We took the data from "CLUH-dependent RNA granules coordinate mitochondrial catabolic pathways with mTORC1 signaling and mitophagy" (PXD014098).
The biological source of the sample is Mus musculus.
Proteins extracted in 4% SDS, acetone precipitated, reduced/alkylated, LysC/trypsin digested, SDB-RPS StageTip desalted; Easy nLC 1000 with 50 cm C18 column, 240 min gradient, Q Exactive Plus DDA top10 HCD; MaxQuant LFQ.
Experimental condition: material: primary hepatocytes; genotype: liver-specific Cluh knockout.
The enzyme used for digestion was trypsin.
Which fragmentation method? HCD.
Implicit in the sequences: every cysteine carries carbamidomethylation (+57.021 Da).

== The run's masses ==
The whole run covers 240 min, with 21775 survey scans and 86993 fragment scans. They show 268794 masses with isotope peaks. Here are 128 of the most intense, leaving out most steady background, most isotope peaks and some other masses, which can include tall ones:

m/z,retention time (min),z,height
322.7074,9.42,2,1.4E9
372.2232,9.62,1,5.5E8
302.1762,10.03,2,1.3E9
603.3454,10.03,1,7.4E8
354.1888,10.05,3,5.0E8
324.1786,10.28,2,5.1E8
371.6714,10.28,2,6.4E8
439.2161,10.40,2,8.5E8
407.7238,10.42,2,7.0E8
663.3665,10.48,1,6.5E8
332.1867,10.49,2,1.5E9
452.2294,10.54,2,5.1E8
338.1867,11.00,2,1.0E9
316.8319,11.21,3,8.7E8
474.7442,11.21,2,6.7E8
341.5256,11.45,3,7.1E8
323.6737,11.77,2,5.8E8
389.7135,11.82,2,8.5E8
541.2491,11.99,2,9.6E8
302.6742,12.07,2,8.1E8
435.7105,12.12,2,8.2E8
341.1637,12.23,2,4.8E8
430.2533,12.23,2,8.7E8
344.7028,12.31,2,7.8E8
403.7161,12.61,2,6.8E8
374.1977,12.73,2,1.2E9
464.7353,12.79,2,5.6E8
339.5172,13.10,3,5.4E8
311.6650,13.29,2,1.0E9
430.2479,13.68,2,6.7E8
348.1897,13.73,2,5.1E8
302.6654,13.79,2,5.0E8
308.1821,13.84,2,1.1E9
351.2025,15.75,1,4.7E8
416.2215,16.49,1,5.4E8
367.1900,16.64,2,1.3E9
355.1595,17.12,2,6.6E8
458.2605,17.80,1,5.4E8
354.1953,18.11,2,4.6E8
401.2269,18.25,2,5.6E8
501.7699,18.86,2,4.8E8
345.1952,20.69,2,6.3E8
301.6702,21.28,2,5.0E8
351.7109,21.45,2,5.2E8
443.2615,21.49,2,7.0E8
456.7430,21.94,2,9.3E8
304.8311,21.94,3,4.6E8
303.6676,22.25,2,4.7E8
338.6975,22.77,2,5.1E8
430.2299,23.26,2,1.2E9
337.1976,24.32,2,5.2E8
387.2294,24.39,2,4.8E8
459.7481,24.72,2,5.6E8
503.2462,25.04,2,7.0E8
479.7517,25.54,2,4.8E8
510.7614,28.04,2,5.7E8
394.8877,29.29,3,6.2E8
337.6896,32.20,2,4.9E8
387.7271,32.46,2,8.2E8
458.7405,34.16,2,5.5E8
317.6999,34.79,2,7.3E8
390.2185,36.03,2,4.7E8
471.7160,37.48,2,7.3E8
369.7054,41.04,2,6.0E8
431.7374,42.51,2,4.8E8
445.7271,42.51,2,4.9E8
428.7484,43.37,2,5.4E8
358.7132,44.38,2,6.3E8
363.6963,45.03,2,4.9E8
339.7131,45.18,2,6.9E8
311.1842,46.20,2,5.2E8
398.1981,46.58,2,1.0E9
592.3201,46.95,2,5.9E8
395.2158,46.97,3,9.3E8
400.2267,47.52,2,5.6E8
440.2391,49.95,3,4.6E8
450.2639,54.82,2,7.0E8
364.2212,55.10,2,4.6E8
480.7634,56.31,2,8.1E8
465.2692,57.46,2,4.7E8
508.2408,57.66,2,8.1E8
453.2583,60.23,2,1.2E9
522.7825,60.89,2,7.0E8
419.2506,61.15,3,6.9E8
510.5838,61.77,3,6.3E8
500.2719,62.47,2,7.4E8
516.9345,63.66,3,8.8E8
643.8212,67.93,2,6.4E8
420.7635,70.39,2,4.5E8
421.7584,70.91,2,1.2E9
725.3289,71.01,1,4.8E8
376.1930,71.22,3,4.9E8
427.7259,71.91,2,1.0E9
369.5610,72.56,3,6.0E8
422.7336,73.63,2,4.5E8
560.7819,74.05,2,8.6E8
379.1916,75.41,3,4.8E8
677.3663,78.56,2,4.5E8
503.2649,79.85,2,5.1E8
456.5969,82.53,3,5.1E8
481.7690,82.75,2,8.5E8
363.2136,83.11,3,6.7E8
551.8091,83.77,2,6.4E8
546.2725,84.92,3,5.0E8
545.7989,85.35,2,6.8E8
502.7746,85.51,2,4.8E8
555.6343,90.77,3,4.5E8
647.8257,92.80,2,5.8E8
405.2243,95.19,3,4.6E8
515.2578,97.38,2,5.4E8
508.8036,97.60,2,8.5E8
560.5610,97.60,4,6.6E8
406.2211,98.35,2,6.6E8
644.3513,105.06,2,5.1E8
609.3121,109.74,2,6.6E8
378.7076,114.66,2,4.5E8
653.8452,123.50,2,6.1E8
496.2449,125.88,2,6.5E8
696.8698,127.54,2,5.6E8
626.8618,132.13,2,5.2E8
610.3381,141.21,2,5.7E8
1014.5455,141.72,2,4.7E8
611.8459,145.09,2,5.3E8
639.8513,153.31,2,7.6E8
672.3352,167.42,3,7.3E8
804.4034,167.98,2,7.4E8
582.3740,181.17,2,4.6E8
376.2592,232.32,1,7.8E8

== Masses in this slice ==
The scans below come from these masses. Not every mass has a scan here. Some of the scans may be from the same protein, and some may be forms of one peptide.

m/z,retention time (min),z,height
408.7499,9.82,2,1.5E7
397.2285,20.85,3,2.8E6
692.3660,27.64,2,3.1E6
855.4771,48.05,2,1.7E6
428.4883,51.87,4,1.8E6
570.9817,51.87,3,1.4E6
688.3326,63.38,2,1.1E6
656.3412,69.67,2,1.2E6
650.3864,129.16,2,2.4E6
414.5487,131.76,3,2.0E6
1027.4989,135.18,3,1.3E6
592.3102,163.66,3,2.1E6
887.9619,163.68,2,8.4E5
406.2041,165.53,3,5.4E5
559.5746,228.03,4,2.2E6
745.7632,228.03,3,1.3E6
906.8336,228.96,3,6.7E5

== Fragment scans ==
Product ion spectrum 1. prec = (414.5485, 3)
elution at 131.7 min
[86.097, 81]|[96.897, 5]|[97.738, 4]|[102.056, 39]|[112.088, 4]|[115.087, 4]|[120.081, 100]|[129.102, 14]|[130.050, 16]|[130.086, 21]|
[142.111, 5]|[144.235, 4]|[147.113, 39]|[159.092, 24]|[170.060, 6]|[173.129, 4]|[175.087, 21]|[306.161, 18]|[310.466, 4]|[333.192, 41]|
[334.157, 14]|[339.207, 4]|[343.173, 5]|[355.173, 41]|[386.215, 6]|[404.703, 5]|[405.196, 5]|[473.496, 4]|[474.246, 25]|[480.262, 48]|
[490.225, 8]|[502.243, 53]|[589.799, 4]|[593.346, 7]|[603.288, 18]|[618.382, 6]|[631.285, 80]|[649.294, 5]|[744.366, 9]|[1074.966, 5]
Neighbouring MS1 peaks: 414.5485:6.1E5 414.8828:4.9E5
Suggested sequence: ESRFELFWK
Certainty: 0.99
Alternative assignments: -
Fragment ions: Imm-L/I 86.097, a1 102.056, Imm-R-NH3 112.088, Imm-F 120.081, y1-H2O 129.102, y1-NH3 130.086, y1 147.113, Imm-W 159.092, int(FW-CO) 306.161, y2 333.192, int(FW) 334.157, b3-H2O 355.173, y3 480.262, b4-H2O 502.243, y4 593.346, b5-H2O 631.285, b5 649.294, b6-H2O 744.366

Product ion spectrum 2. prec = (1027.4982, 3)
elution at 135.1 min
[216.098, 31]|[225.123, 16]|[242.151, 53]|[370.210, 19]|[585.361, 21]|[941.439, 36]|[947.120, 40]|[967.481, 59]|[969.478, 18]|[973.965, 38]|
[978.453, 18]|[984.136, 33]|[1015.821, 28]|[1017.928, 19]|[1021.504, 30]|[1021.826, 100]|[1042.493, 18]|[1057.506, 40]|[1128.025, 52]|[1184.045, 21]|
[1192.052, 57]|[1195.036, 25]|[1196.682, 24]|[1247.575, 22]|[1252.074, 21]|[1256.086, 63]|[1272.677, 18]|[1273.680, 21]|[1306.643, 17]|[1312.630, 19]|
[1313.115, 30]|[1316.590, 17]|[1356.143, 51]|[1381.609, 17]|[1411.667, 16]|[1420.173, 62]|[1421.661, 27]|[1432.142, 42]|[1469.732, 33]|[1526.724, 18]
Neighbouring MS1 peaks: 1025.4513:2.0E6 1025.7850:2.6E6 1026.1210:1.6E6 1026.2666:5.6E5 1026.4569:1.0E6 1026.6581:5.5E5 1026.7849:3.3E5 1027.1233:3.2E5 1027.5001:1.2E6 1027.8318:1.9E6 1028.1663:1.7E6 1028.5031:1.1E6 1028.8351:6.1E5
Suggested sequence: LQQSLQQGNHSSGSNRLYDLYWQAMR
Certainty: 0.90
Alternative assignments: -
Fragment ions: int(QS) 216.098, b2-NH3 225.123, b2 242.151, b3 370.210, y24^3+ 947.120, y7 967.481, y16^2+ 973.965, prec-H2O^3+ 1021.504, prec-NH3^3+ 1021.826, y17^2+ 1042.493, b19^2+ 1057.506, y19^2+ 1128.025, y20^2+ 1192.052, y21-NH3^2+ 1247.575, y21^2+ 1256.086, y22^2+ 1312.630, y23^2+ 1356.143, y24-NH3^2+ 1411.667, y24^2+ 1420.173

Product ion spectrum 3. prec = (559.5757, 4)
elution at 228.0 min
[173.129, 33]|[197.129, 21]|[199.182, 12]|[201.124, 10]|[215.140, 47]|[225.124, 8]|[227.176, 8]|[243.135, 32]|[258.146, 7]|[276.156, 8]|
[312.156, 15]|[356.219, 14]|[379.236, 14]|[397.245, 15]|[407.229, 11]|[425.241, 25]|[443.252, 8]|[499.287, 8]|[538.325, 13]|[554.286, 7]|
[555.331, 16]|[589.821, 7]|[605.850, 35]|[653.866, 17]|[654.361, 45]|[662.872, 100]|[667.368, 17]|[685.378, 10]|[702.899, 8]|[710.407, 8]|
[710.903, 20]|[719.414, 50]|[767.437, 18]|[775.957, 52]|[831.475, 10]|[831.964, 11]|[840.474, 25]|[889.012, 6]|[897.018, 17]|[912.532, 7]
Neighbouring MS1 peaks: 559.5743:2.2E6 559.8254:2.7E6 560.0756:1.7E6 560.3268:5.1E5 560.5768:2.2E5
Suggested sequence: ELSILELLNTLLRTVNHEK
Certainty: 0.99
Alternative assignments: -
Fragment ions: int(LS-CO) 173.129, int(IL-CO) 199.182, int(LS) 201.124, a2 215.140, b2-H2O 225.124, int(IL) 227.176, b2 243.135, y2-H2O 258.146, y2 276.156, b3-H2O 312.156, int(ILE) 356.219, b4-H2O 425.241, b4 443.252, b5-H2O 538.325, y9^2+ 555.331, y10^2+ 605.850, y11-H2O^2+ 653.866, y11-NH3^2+ 654.361, y11^2+ 662.872, b6-H2O 667.368, b6 685.378, y12-H2O^2+ 710.407, y12-NH3^2+ 710.903, y12^2+ 719.414, y13-NH3^2+ 767.437, y13^2+ 775.957, y14-H2O^2+ 831.475, y14-NH3^2+ 831.964, y14^2+ 840.474, y15^2+ 897.018

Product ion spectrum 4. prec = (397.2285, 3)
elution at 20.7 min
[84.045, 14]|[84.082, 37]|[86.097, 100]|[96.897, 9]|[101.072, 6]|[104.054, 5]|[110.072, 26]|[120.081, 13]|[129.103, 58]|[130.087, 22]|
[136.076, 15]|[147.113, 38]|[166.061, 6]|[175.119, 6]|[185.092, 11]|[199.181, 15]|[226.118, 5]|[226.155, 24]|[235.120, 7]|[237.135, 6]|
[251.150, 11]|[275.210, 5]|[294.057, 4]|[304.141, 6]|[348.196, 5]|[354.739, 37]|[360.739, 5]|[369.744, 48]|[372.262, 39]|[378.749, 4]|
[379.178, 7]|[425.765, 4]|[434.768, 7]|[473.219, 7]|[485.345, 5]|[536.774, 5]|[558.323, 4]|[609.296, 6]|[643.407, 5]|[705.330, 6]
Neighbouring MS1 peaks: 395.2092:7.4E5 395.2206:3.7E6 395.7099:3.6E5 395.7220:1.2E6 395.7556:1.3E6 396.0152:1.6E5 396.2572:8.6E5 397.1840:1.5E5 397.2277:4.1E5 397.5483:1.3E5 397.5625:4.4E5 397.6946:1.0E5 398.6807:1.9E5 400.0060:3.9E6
Suggested sequence: SPHPQSALPKK
Certainty: 0.99
Alternative assignments: -
Fragment ions: Imm-Q-NH3 84.045, Imm-K-NH3 84.082, Imm-L/I 86.097, Imm-Q 101.072, Imm-H 110.072, y1-H2O 129.103, y1-NH3 130.087, y1 147.113, b2 185.092, int(PQ) 226.118, int(PK) 226.155, int(PH) 235.120, y2 275.210, b3-H2O 304.141, y3 372.262, y8-H2O^2+ 425.765, y8^2+ 434.768, y4 485.345, y6 643.407, b7 705.330

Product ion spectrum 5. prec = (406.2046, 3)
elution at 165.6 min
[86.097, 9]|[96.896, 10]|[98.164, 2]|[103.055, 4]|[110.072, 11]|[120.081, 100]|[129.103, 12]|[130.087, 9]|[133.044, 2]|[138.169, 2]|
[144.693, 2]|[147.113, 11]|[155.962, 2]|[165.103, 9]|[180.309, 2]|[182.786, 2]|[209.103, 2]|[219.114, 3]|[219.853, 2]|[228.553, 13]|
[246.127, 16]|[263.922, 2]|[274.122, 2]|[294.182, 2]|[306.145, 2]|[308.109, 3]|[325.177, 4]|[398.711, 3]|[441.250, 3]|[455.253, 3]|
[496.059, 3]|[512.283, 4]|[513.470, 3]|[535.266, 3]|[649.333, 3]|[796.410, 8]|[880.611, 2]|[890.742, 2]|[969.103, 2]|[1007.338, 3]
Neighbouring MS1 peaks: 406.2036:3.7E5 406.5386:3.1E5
Suggested sequence: FCLFHAFFK
Certainty: 0.99
Alternative assignments: -
Fragment ions: Imm-L/I 86.097, Imm-H 110.072, Imm-F 120.081, y1-H2O 129.103, y1-NH3 130.087, Imm-C(cam) 133.044, y1 147.113, int(HA) 209.103, int(AF) 219.114, int(CL-CO) 246.127, int(CL) 274.122, y2 294.182, b2 308.109, y5^2+ 325.177, y6^2+ 398.711, y3 441.250, y7^2+ 455.253, y4 512.283, y8^2+ 535.266, y6 796.410

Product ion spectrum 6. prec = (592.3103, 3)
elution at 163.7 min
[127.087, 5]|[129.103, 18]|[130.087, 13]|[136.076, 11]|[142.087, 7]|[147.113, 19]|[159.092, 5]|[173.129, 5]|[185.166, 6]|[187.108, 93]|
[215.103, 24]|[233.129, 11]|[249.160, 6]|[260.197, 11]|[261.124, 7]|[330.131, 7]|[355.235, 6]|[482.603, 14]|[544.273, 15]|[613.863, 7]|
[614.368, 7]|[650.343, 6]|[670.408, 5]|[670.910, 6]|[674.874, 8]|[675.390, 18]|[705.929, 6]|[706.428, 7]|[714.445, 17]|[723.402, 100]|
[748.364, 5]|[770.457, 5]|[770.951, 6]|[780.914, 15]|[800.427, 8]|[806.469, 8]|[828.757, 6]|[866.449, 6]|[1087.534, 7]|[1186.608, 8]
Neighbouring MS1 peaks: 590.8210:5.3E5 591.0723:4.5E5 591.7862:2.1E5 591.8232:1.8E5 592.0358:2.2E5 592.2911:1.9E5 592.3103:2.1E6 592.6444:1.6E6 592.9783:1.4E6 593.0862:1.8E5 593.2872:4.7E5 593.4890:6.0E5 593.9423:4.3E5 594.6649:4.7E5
Suggested sequence: DVDPGFRQQLMEVLK
Certainty: 0.90
Alternative assignments: -
Fragment ions: y1-H2O 129.103, y1-NH3 130.087, y1 147.113, a2 187.108, b2 215.103, y2 260.197, b3 330.131, y12^3+ 482.603, y11^2+ 674.874, y12^2+ 723.402, y13^2+ 780.914

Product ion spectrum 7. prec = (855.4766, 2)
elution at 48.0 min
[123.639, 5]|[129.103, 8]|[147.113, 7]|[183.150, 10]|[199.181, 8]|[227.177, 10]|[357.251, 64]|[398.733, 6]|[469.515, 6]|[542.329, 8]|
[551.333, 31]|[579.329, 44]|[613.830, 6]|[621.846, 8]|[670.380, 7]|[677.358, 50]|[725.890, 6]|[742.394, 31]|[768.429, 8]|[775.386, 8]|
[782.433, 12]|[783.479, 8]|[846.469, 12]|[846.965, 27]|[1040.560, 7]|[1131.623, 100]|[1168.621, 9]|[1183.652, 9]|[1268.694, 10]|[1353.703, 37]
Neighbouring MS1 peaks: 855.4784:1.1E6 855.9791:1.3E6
Suggested sequence: ILSQHPNHLQGQPIK
Certainty: 0.99
Alternative assignments: -
Fragment ions: y1-H2O 129.103, y1 147.113, a2 199.181, b2 227.177, y3 357.251, y5 542.329, a5 551.333, b5 579.329, y6 670.380, b12^2+ 677.358, b13^2+ 725.890, y13^2+ 742.394, b14^2+ 782.433, y7 783.479, prec-H2O^2+ 846.469, prec-NH3^2+ 846.965, b9 1040.560, y10 1131.623, b10 1168.621, y11 1268.694, b12 1353.703

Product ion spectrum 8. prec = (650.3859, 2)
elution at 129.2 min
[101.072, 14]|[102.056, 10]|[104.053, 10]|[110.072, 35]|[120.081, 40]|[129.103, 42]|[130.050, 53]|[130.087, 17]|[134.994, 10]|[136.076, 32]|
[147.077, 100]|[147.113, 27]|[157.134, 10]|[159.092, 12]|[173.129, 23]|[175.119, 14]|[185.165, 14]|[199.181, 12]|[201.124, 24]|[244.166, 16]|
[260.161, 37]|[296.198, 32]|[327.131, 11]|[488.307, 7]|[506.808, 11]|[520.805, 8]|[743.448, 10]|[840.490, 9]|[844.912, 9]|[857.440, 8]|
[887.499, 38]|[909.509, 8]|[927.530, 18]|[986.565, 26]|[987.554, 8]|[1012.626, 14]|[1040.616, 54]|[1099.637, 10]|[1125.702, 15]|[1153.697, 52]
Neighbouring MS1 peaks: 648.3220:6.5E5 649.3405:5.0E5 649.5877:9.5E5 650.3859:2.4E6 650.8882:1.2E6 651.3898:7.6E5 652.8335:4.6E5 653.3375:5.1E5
Suggested sequence: LSLVSRSPSLLQ
Certainty: 0.99
Alternative assignments: -
Fragment ions: Imm-Q 101.072, y1-NH3 130.050, y1 147.077, a2 173.129, b2 201.124, y2 260.161, b3-H2O 296.198, b10^2+ 520.805, b7 743.448, b8 840.490, y8 887.499, b9-H2O 909.509, b9 927.530, y9 986.565, b10 1040.616, y10 1099.637, a11 1125.702, b11 1153.697

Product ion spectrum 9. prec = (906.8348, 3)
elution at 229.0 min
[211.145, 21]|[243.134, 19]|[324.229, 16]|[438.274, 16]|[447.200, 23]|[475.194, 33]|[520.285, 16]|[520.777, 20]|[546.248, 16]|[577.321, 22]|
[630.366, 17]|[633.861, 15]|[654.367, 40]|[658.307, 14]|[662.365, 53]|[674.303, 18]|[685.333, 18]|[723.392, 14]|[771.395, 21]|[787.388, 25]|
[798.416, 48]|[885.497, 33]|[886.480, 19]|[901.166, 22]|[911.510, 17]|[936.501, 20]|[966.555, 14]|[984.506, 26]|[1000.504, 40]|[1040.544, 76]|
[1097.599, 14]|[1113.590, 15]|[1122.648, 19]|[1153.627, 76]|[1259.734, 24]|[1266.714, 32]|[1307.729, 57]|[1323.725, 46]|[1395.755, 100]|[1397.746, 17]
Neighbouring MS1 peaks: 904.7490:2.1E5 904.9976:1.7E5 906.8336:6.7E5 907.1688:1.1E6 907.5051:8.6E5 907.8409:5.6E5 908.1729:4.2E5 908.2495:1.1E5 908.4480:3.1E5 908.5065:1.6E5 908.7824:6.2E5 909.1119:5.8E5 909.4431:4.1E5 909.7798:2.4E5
Suggested sequence: [Gln->pyro-Glu]-QPEHPLILELLEPLLNVIQHSM[Oxidation]R
Certainty: 0.90
Alternative assignments: -
Fragment ions: int(PL) 211.145, int(LE) 243.134, int(PLI) 324.229, int(PLLN) 438.274, a4 447.200, b4 475.194, b9^2+ 520.777, y4 546.248, b10^2+ 577.321, y11-CH4SO^2+ 630.366, b11^2+ 633.861, y11^2+ 662.365, y5 674.303, b6 685.333, y6-CH4SO 723.392, y6 787.388, b7 798.416, prec-CH4SO^3+ 885.497, b8 911.510, y8-CH4SO 936.501, b17^2+ 966.555, y8 1000.504, b9 1040.544, y9 1113.590, y19^2+ 1122.648, b10 1153.627, y11-CH4SO 1259.734, b11 1266.714, y11 1323.725, b12 1395.755

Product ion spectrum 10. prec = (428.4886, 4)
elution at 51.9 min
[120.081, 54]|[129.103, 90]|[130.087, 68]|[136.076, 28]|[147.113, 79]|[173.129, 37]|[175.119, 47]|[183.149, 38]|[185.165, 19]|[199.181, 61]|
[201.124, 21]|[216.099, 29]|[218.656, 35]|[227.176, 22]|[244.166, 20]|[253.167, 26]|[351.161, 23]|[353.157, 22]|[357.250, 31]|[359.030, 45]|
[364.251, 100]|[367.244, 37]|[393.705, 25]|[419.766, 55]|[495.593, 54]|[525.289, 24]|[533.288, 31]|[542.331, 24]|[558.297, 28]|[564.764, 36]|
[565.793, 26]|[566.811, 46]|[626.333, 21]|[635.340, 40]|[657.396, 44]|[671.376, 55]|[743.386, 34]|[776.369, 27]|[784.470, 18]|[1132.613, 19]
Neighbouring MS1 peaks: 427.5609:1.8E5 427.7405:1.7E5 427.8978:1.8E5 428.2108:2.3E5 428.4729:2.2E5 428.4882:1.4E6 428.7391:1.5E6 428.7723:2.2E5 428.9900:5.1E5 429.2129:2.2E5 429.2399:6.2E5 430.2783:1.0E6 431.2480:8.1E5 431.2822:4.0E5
Relative to scan 7, the neutral mass is about 0.99 Da heavier. The peaks in common include that scan's b2, y1, y3 and y5. Moved by the same mass: scan 7's y6 to 671.376, y10 to 1132.613.
Suggested sequence: ILSQHPNHLQ[Deamidated]GQPIK
Certainty: 0.95
Alternative assignments: -
Fragment ions: y1-H2O 129.103, y1-NH3 130.087, y1 147.113, a2 199.181, b2 227.176, int(SQH) 353.157, y3 357.250, y13^3+ 495.593, y14^3+ 533.288, y5 542.331, y10-NH3^2+ 558.297, y10^2+ 566.811, y11^2+ 635.340, y6 671.376, y10 1132.613

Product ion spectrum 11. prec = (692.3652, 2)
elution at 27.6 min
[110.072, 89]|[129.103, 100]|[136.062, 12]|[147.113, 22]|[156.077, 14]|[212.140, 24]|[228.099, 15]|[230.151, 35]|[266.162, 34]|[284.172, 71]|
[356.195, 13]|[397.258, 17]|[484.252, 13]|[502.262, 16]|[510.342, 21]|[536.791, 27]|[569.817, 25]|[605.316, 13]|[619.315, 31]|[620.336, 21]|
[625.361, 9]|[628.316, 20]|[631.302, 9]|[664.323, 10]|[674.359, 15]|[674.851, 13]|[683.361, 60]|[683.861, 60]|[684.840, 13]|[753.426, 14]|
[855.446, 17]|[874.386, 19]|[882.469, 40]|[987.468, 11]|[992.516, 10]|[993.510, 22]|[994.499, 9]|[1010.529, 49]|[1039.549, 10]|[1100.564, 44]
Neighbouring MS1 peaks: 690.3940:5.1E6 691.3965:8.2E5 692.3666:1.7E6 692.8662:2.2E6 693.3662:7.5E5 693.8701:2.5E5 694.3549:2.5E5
Suggested sequence: GSTKQEQDLLHK
Certainty: 0.99
Alternative assignments: -
Fragment ions: Imm-H 110.072, y1-H2O 129.103, y1 147.113, int(TK-H2O) 212.140, b3-H2O 228.099, int(TK) 230.151, y2-H2O 266.162, y2 284.172, b4-H2O 356.195, y3 397.258, b5-H2O 484.252, b5 502.262, y4 510.342, y9^2+ 569.817, b11^2+ 619.315, y10^2+ 620.336, y5 625.361, b6 631.302, prec-H2O^2+ 683.361, prec-NH3^2+ 683.861, y6 753.426, b8 874.386, y7 882.469, b9 987.468, y8-H2O 992.516, y8-NH3 993.510, y8 1010.529, b10 1100.564

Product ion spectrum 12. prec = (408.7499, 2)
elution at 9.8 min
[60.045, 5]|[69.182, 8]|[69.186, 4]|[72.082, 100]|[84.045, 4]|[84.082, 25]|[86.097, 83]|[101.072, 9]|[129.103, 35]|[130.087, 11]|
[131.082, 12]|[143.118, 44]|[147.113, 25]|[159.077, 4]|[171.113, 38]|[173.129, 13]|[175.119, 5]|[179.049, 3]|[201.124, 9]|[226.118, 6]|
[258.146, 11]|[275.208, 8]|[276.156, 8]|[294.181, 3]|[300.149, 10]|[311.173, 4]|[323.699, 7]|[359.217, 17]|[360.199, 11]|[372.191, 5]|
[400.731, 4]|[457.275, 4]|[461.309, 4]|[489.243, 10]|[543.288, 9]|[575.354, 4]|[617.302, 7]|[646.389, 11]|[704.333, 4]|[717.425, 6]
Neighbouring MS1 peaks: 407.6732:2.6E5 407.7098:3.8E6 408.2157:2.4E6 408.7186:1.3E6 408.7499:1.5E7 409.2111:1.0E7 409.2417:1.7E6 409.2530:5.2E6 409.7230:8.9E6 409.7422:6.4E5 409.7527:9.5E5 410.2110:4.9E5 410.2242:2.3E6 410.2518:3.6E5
Suggested sequence: VAANSVKK
Certainty: 0.99
Alternative assignments: -
Fragment ions: Imm-S 60.045, Imm-V 72.082, Imm-K-NH3 84.082, y1-H2O 129.103, y1-NH3 130.087, a2 143.118, y1 147.113, b2 171.113, y2 275.208, y6^2+ 323.699, y7^2+ 359.217, int(ANSV) 372.191, y4 461.309, y5 575.354, y6 646.389, y7 717.425

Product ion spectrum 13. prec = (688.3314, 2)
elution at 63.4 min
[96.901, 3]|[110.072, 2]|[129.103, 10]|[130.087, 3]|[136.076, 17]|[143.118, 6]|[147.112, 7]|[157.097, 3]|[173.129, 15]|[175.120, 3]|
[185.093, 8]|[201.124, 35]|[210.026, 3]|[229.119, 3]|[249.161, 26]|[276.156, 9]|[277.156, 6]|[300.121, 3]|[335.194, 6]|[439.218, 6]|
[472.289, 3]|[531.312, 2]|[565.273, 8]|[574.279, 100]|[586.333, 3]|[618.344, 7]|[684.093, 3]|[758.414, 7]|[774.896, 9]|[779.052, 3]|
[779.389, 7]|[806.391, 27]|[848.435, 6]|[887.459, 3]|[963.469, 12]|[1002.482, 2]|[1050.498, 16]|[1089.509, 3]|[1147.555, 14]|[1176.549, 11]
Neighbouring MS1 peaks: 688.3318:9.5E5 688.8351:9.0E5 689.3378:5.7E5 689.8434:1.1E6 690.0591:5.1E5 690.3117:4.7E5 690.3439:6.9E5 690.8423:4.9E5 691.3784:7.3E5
Suggested sequence: DIPSDTQ[Deamidated]SPVSTK
Certainty: 0.98
Alternative assignments: -
Fragment ions: y1-H2O 129.103, y1-NH3 130.087, y1 147.112, int(PS-CO) 157.097, int(PS) 185.093, a2 201.124, b2 229.119, int(PSD) 300.121, y3 335.194, y5 531.312, y11-H2O^2+ 565.273, y11^2+ 574.279, y6 618.344, y8 848.435, y9 963.469, y10 1050.498, y11 1147.555

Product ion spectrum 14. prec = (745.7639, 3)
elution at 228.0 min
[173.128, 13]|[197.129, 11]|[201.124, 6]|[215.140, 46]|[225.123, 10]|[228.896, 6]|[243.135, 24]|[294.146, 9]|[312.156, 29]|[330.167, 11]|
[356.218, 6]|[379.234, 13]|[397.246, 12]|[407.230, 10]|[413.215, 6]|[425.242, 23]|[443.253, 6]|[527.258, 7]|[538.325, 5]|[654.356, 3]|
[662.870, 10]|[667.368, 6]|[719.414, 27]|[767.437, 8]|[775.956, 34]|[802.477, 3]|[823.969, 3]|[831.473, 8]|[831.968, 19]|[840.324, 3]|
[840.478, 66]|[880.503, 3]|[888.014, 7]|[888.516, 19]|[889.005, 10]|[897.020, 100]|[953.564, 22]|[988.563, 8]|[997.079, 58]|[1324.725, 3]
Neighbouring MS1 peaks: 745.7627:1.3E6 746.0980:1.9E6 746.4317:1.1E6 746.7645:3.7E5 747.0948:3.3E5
The same neutral mass as scan 3, in a different charge state and at about the same time. Recurring here: scan 3's b2, b4, y11^2+, y12^2+, y13^2+, y14^2+ and y15^2+.
Suggested sequence: ELSILELLNTLLRTVNHEK
Certainty: 0.99
Alternative assignments: -
Fragment ions: int(LS-CO) 173.128, int(LS) 201.124, a2 215.140, b2-H2O 225.123, b2 243.135, b3-H2O 312.156, b3 330.167, int(ILE) 356.218, y3 413.215, b4-H2O 425.242, b4 443.253, y4 527.258, b5-H2O 538.325, y11-NH3^2+ 654.356, y11^2+ 662.870, b6-H2O 667.368, y12^2+ 719.414, y13-NH3^2+ 767.437, y13^2+ 775.956, y14-H2O^2+ 831.473, y14-NH3^2+ 831.968, y14^2+ 840.478, y15-H2O^2+ 888.014, y15^2+ 897.020, y16^2+ 953.564, y17-NH3^2+ 988.563, y17^2+ 997.079, y11 1324.725

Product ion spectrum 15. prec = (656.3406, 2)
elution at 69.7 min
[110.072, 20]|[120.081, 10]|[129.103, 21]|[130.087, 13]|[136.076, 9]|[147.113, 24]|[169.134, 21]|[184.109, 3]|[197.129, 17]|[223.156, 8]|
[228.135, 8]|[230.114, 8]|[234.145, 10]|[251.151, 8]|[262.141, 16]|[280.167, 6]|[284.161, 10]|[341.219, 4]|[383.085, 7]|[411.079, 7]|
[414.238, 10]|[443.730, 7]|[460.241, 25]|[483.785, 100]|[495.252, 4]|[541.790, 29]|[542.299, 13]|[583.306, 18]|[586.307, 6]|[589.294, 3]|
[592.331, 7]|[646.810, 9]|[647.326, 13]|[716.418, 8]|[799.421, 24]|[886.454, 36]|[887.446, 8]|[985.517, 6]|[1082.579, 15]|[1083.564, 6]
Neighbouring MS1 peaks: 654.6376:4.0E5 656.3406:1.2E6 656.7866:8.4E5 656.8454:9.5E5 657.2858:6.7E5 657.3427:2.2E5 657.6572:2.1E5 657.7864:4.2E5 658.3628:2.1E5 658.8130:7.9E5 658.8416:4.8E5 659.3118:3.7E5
Suggested sequence: GATPVSPIEPESK
Certainty: 0.90
Alternative assignments: -
Fragment ions: y1-H2O 129.103, y1-NH3 130.087, y1 147.113, int(PV-CO) 169.134, int(PV) 197.129, b3 230.114, y2 234.145, int(PVS) 284.161, y8^2+ 443.730, y4 460.241, b6-H2O 495.252, y10^2+ 541.790, y11-H2O^2+ 583.306, y7 799.421, y8 886.454, y9 985.517, y10 1082.579

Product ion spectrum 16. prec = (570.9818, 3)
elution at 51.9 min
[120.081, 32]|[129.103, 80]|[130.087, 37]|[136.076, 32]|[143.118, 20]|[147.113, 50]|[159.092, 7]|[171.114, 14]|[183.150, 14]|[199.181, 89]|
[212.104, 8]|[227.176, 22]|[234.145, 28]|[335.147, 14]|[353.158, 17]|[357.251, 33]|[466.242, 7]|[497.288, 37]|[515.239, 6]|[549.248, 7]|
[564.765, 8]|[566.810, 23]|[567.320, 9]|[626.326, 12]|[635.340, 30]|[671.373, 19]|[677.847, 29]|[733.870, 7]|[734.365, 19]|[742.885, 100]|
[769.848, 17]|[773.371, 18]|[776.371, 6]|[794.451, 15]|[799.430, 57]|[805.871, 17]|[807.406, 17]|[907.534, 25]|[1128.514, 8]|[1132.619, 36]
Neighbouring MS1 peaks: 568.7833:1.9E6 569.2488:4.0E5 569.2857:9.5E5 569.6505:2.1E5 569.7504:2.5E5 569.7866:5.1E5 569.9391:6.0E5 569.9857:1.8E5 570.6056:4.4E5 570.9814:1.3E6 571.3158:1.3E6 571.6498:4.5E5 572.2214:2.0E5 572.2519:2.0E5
Same neutral mass as scan 10, at another charge and at about the same time. Recurring here: scan 10's b2, y1, y3, y6, y10, y10^2+ and y11^2+.
Suggested sequence: ILSQHPNHLQ[Deamidated]GQPIK
Certainty: 0.60
Alternative assignments: ILSQHPNHLQGQ[Deamidated]PIK - 0.35
Localization is not certain.
Fragment ions, taking the likeliest candidate: y1-H2O 129.103, y1-NH3 130.087, y1 147.113, a2 199.181, int(PN) 212.104, b2 227.176, int(SQH-H2O) 335.147, int(SQH) 353.158, y3 357.251, int(LSQH) 466.242, y10^2+ 566.810, y11^2+ 635.340, y6 671.373, b12^2+ 677.847, y13^2+ 742.885, y14^2+ 799.430, y10 1132.619

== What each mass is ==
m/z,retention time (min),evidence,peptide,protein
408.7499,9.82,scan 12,VAANSVKK,Mybbp1a
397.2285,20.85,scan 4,SPHPQSALPKK,Mybbp1a
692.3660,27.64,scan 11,GSTKQEQDLLHK,Mybbp1a
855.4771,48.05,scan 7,ILSQHPNHLQGQPIK,Mybbp1a
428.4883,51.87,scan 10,ILSQHPNHLQ[Deamidated]GQPIK,Mybbp1a
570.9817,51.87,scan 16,ILSQHPNHLQ[Deamidated]GQPIK (site uncertain),Mybbp1a
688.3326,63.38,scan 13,DIPSDTQ[Deamidated]SPVSTK,Mybbp1a
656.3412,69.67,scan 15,GATPVSPIEPESK,Mybbp1a
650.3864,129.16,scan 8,LSLVSRSPSLLQ,Mybbp1a
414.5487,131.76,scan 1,ESRFELFWK,Mybbp1a
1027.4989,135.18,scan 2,LQQSLQQGNHSSGSNRLYDLYWQAMR,Mybbp1a
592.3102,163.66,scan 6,DVDPGFRQQLMEVLK,Mybbp1a
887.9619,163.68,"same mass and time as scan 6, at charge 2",DVDPGFRQQLMEVLK,Mybbp1a
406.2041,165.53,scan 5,FCLFHAFFK,Mybbp1a
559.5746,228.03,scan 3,ELSILELLNTLLRTVNHEK,Mybbp1a
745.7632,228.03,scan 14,ELSILELLNTLLRTVNHEK,Mybbp1a
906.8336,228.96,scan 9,[Gln->pyro-Glu]-QPEHPLILELLEPLLNVIQHSM[Oxidation]R,Mybbp1a

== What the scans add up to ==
- Scans 1, 2, 3, 4, 5, 6, 7, 8, 9, 10, 11, 12, 13, 14, 15 and 16: 13 peptides of Myb-binding protein 1A (Mybbp1a, Q7TPV4). These scans cover residues 163-177, 251-258, 276-284, 476-484, 750-764, 838-860, 863-874, 1079-1097, 1116-1141, 1157-1169, 1275-1287, 1303-1313 and 1317-1328 of its 1344 residues.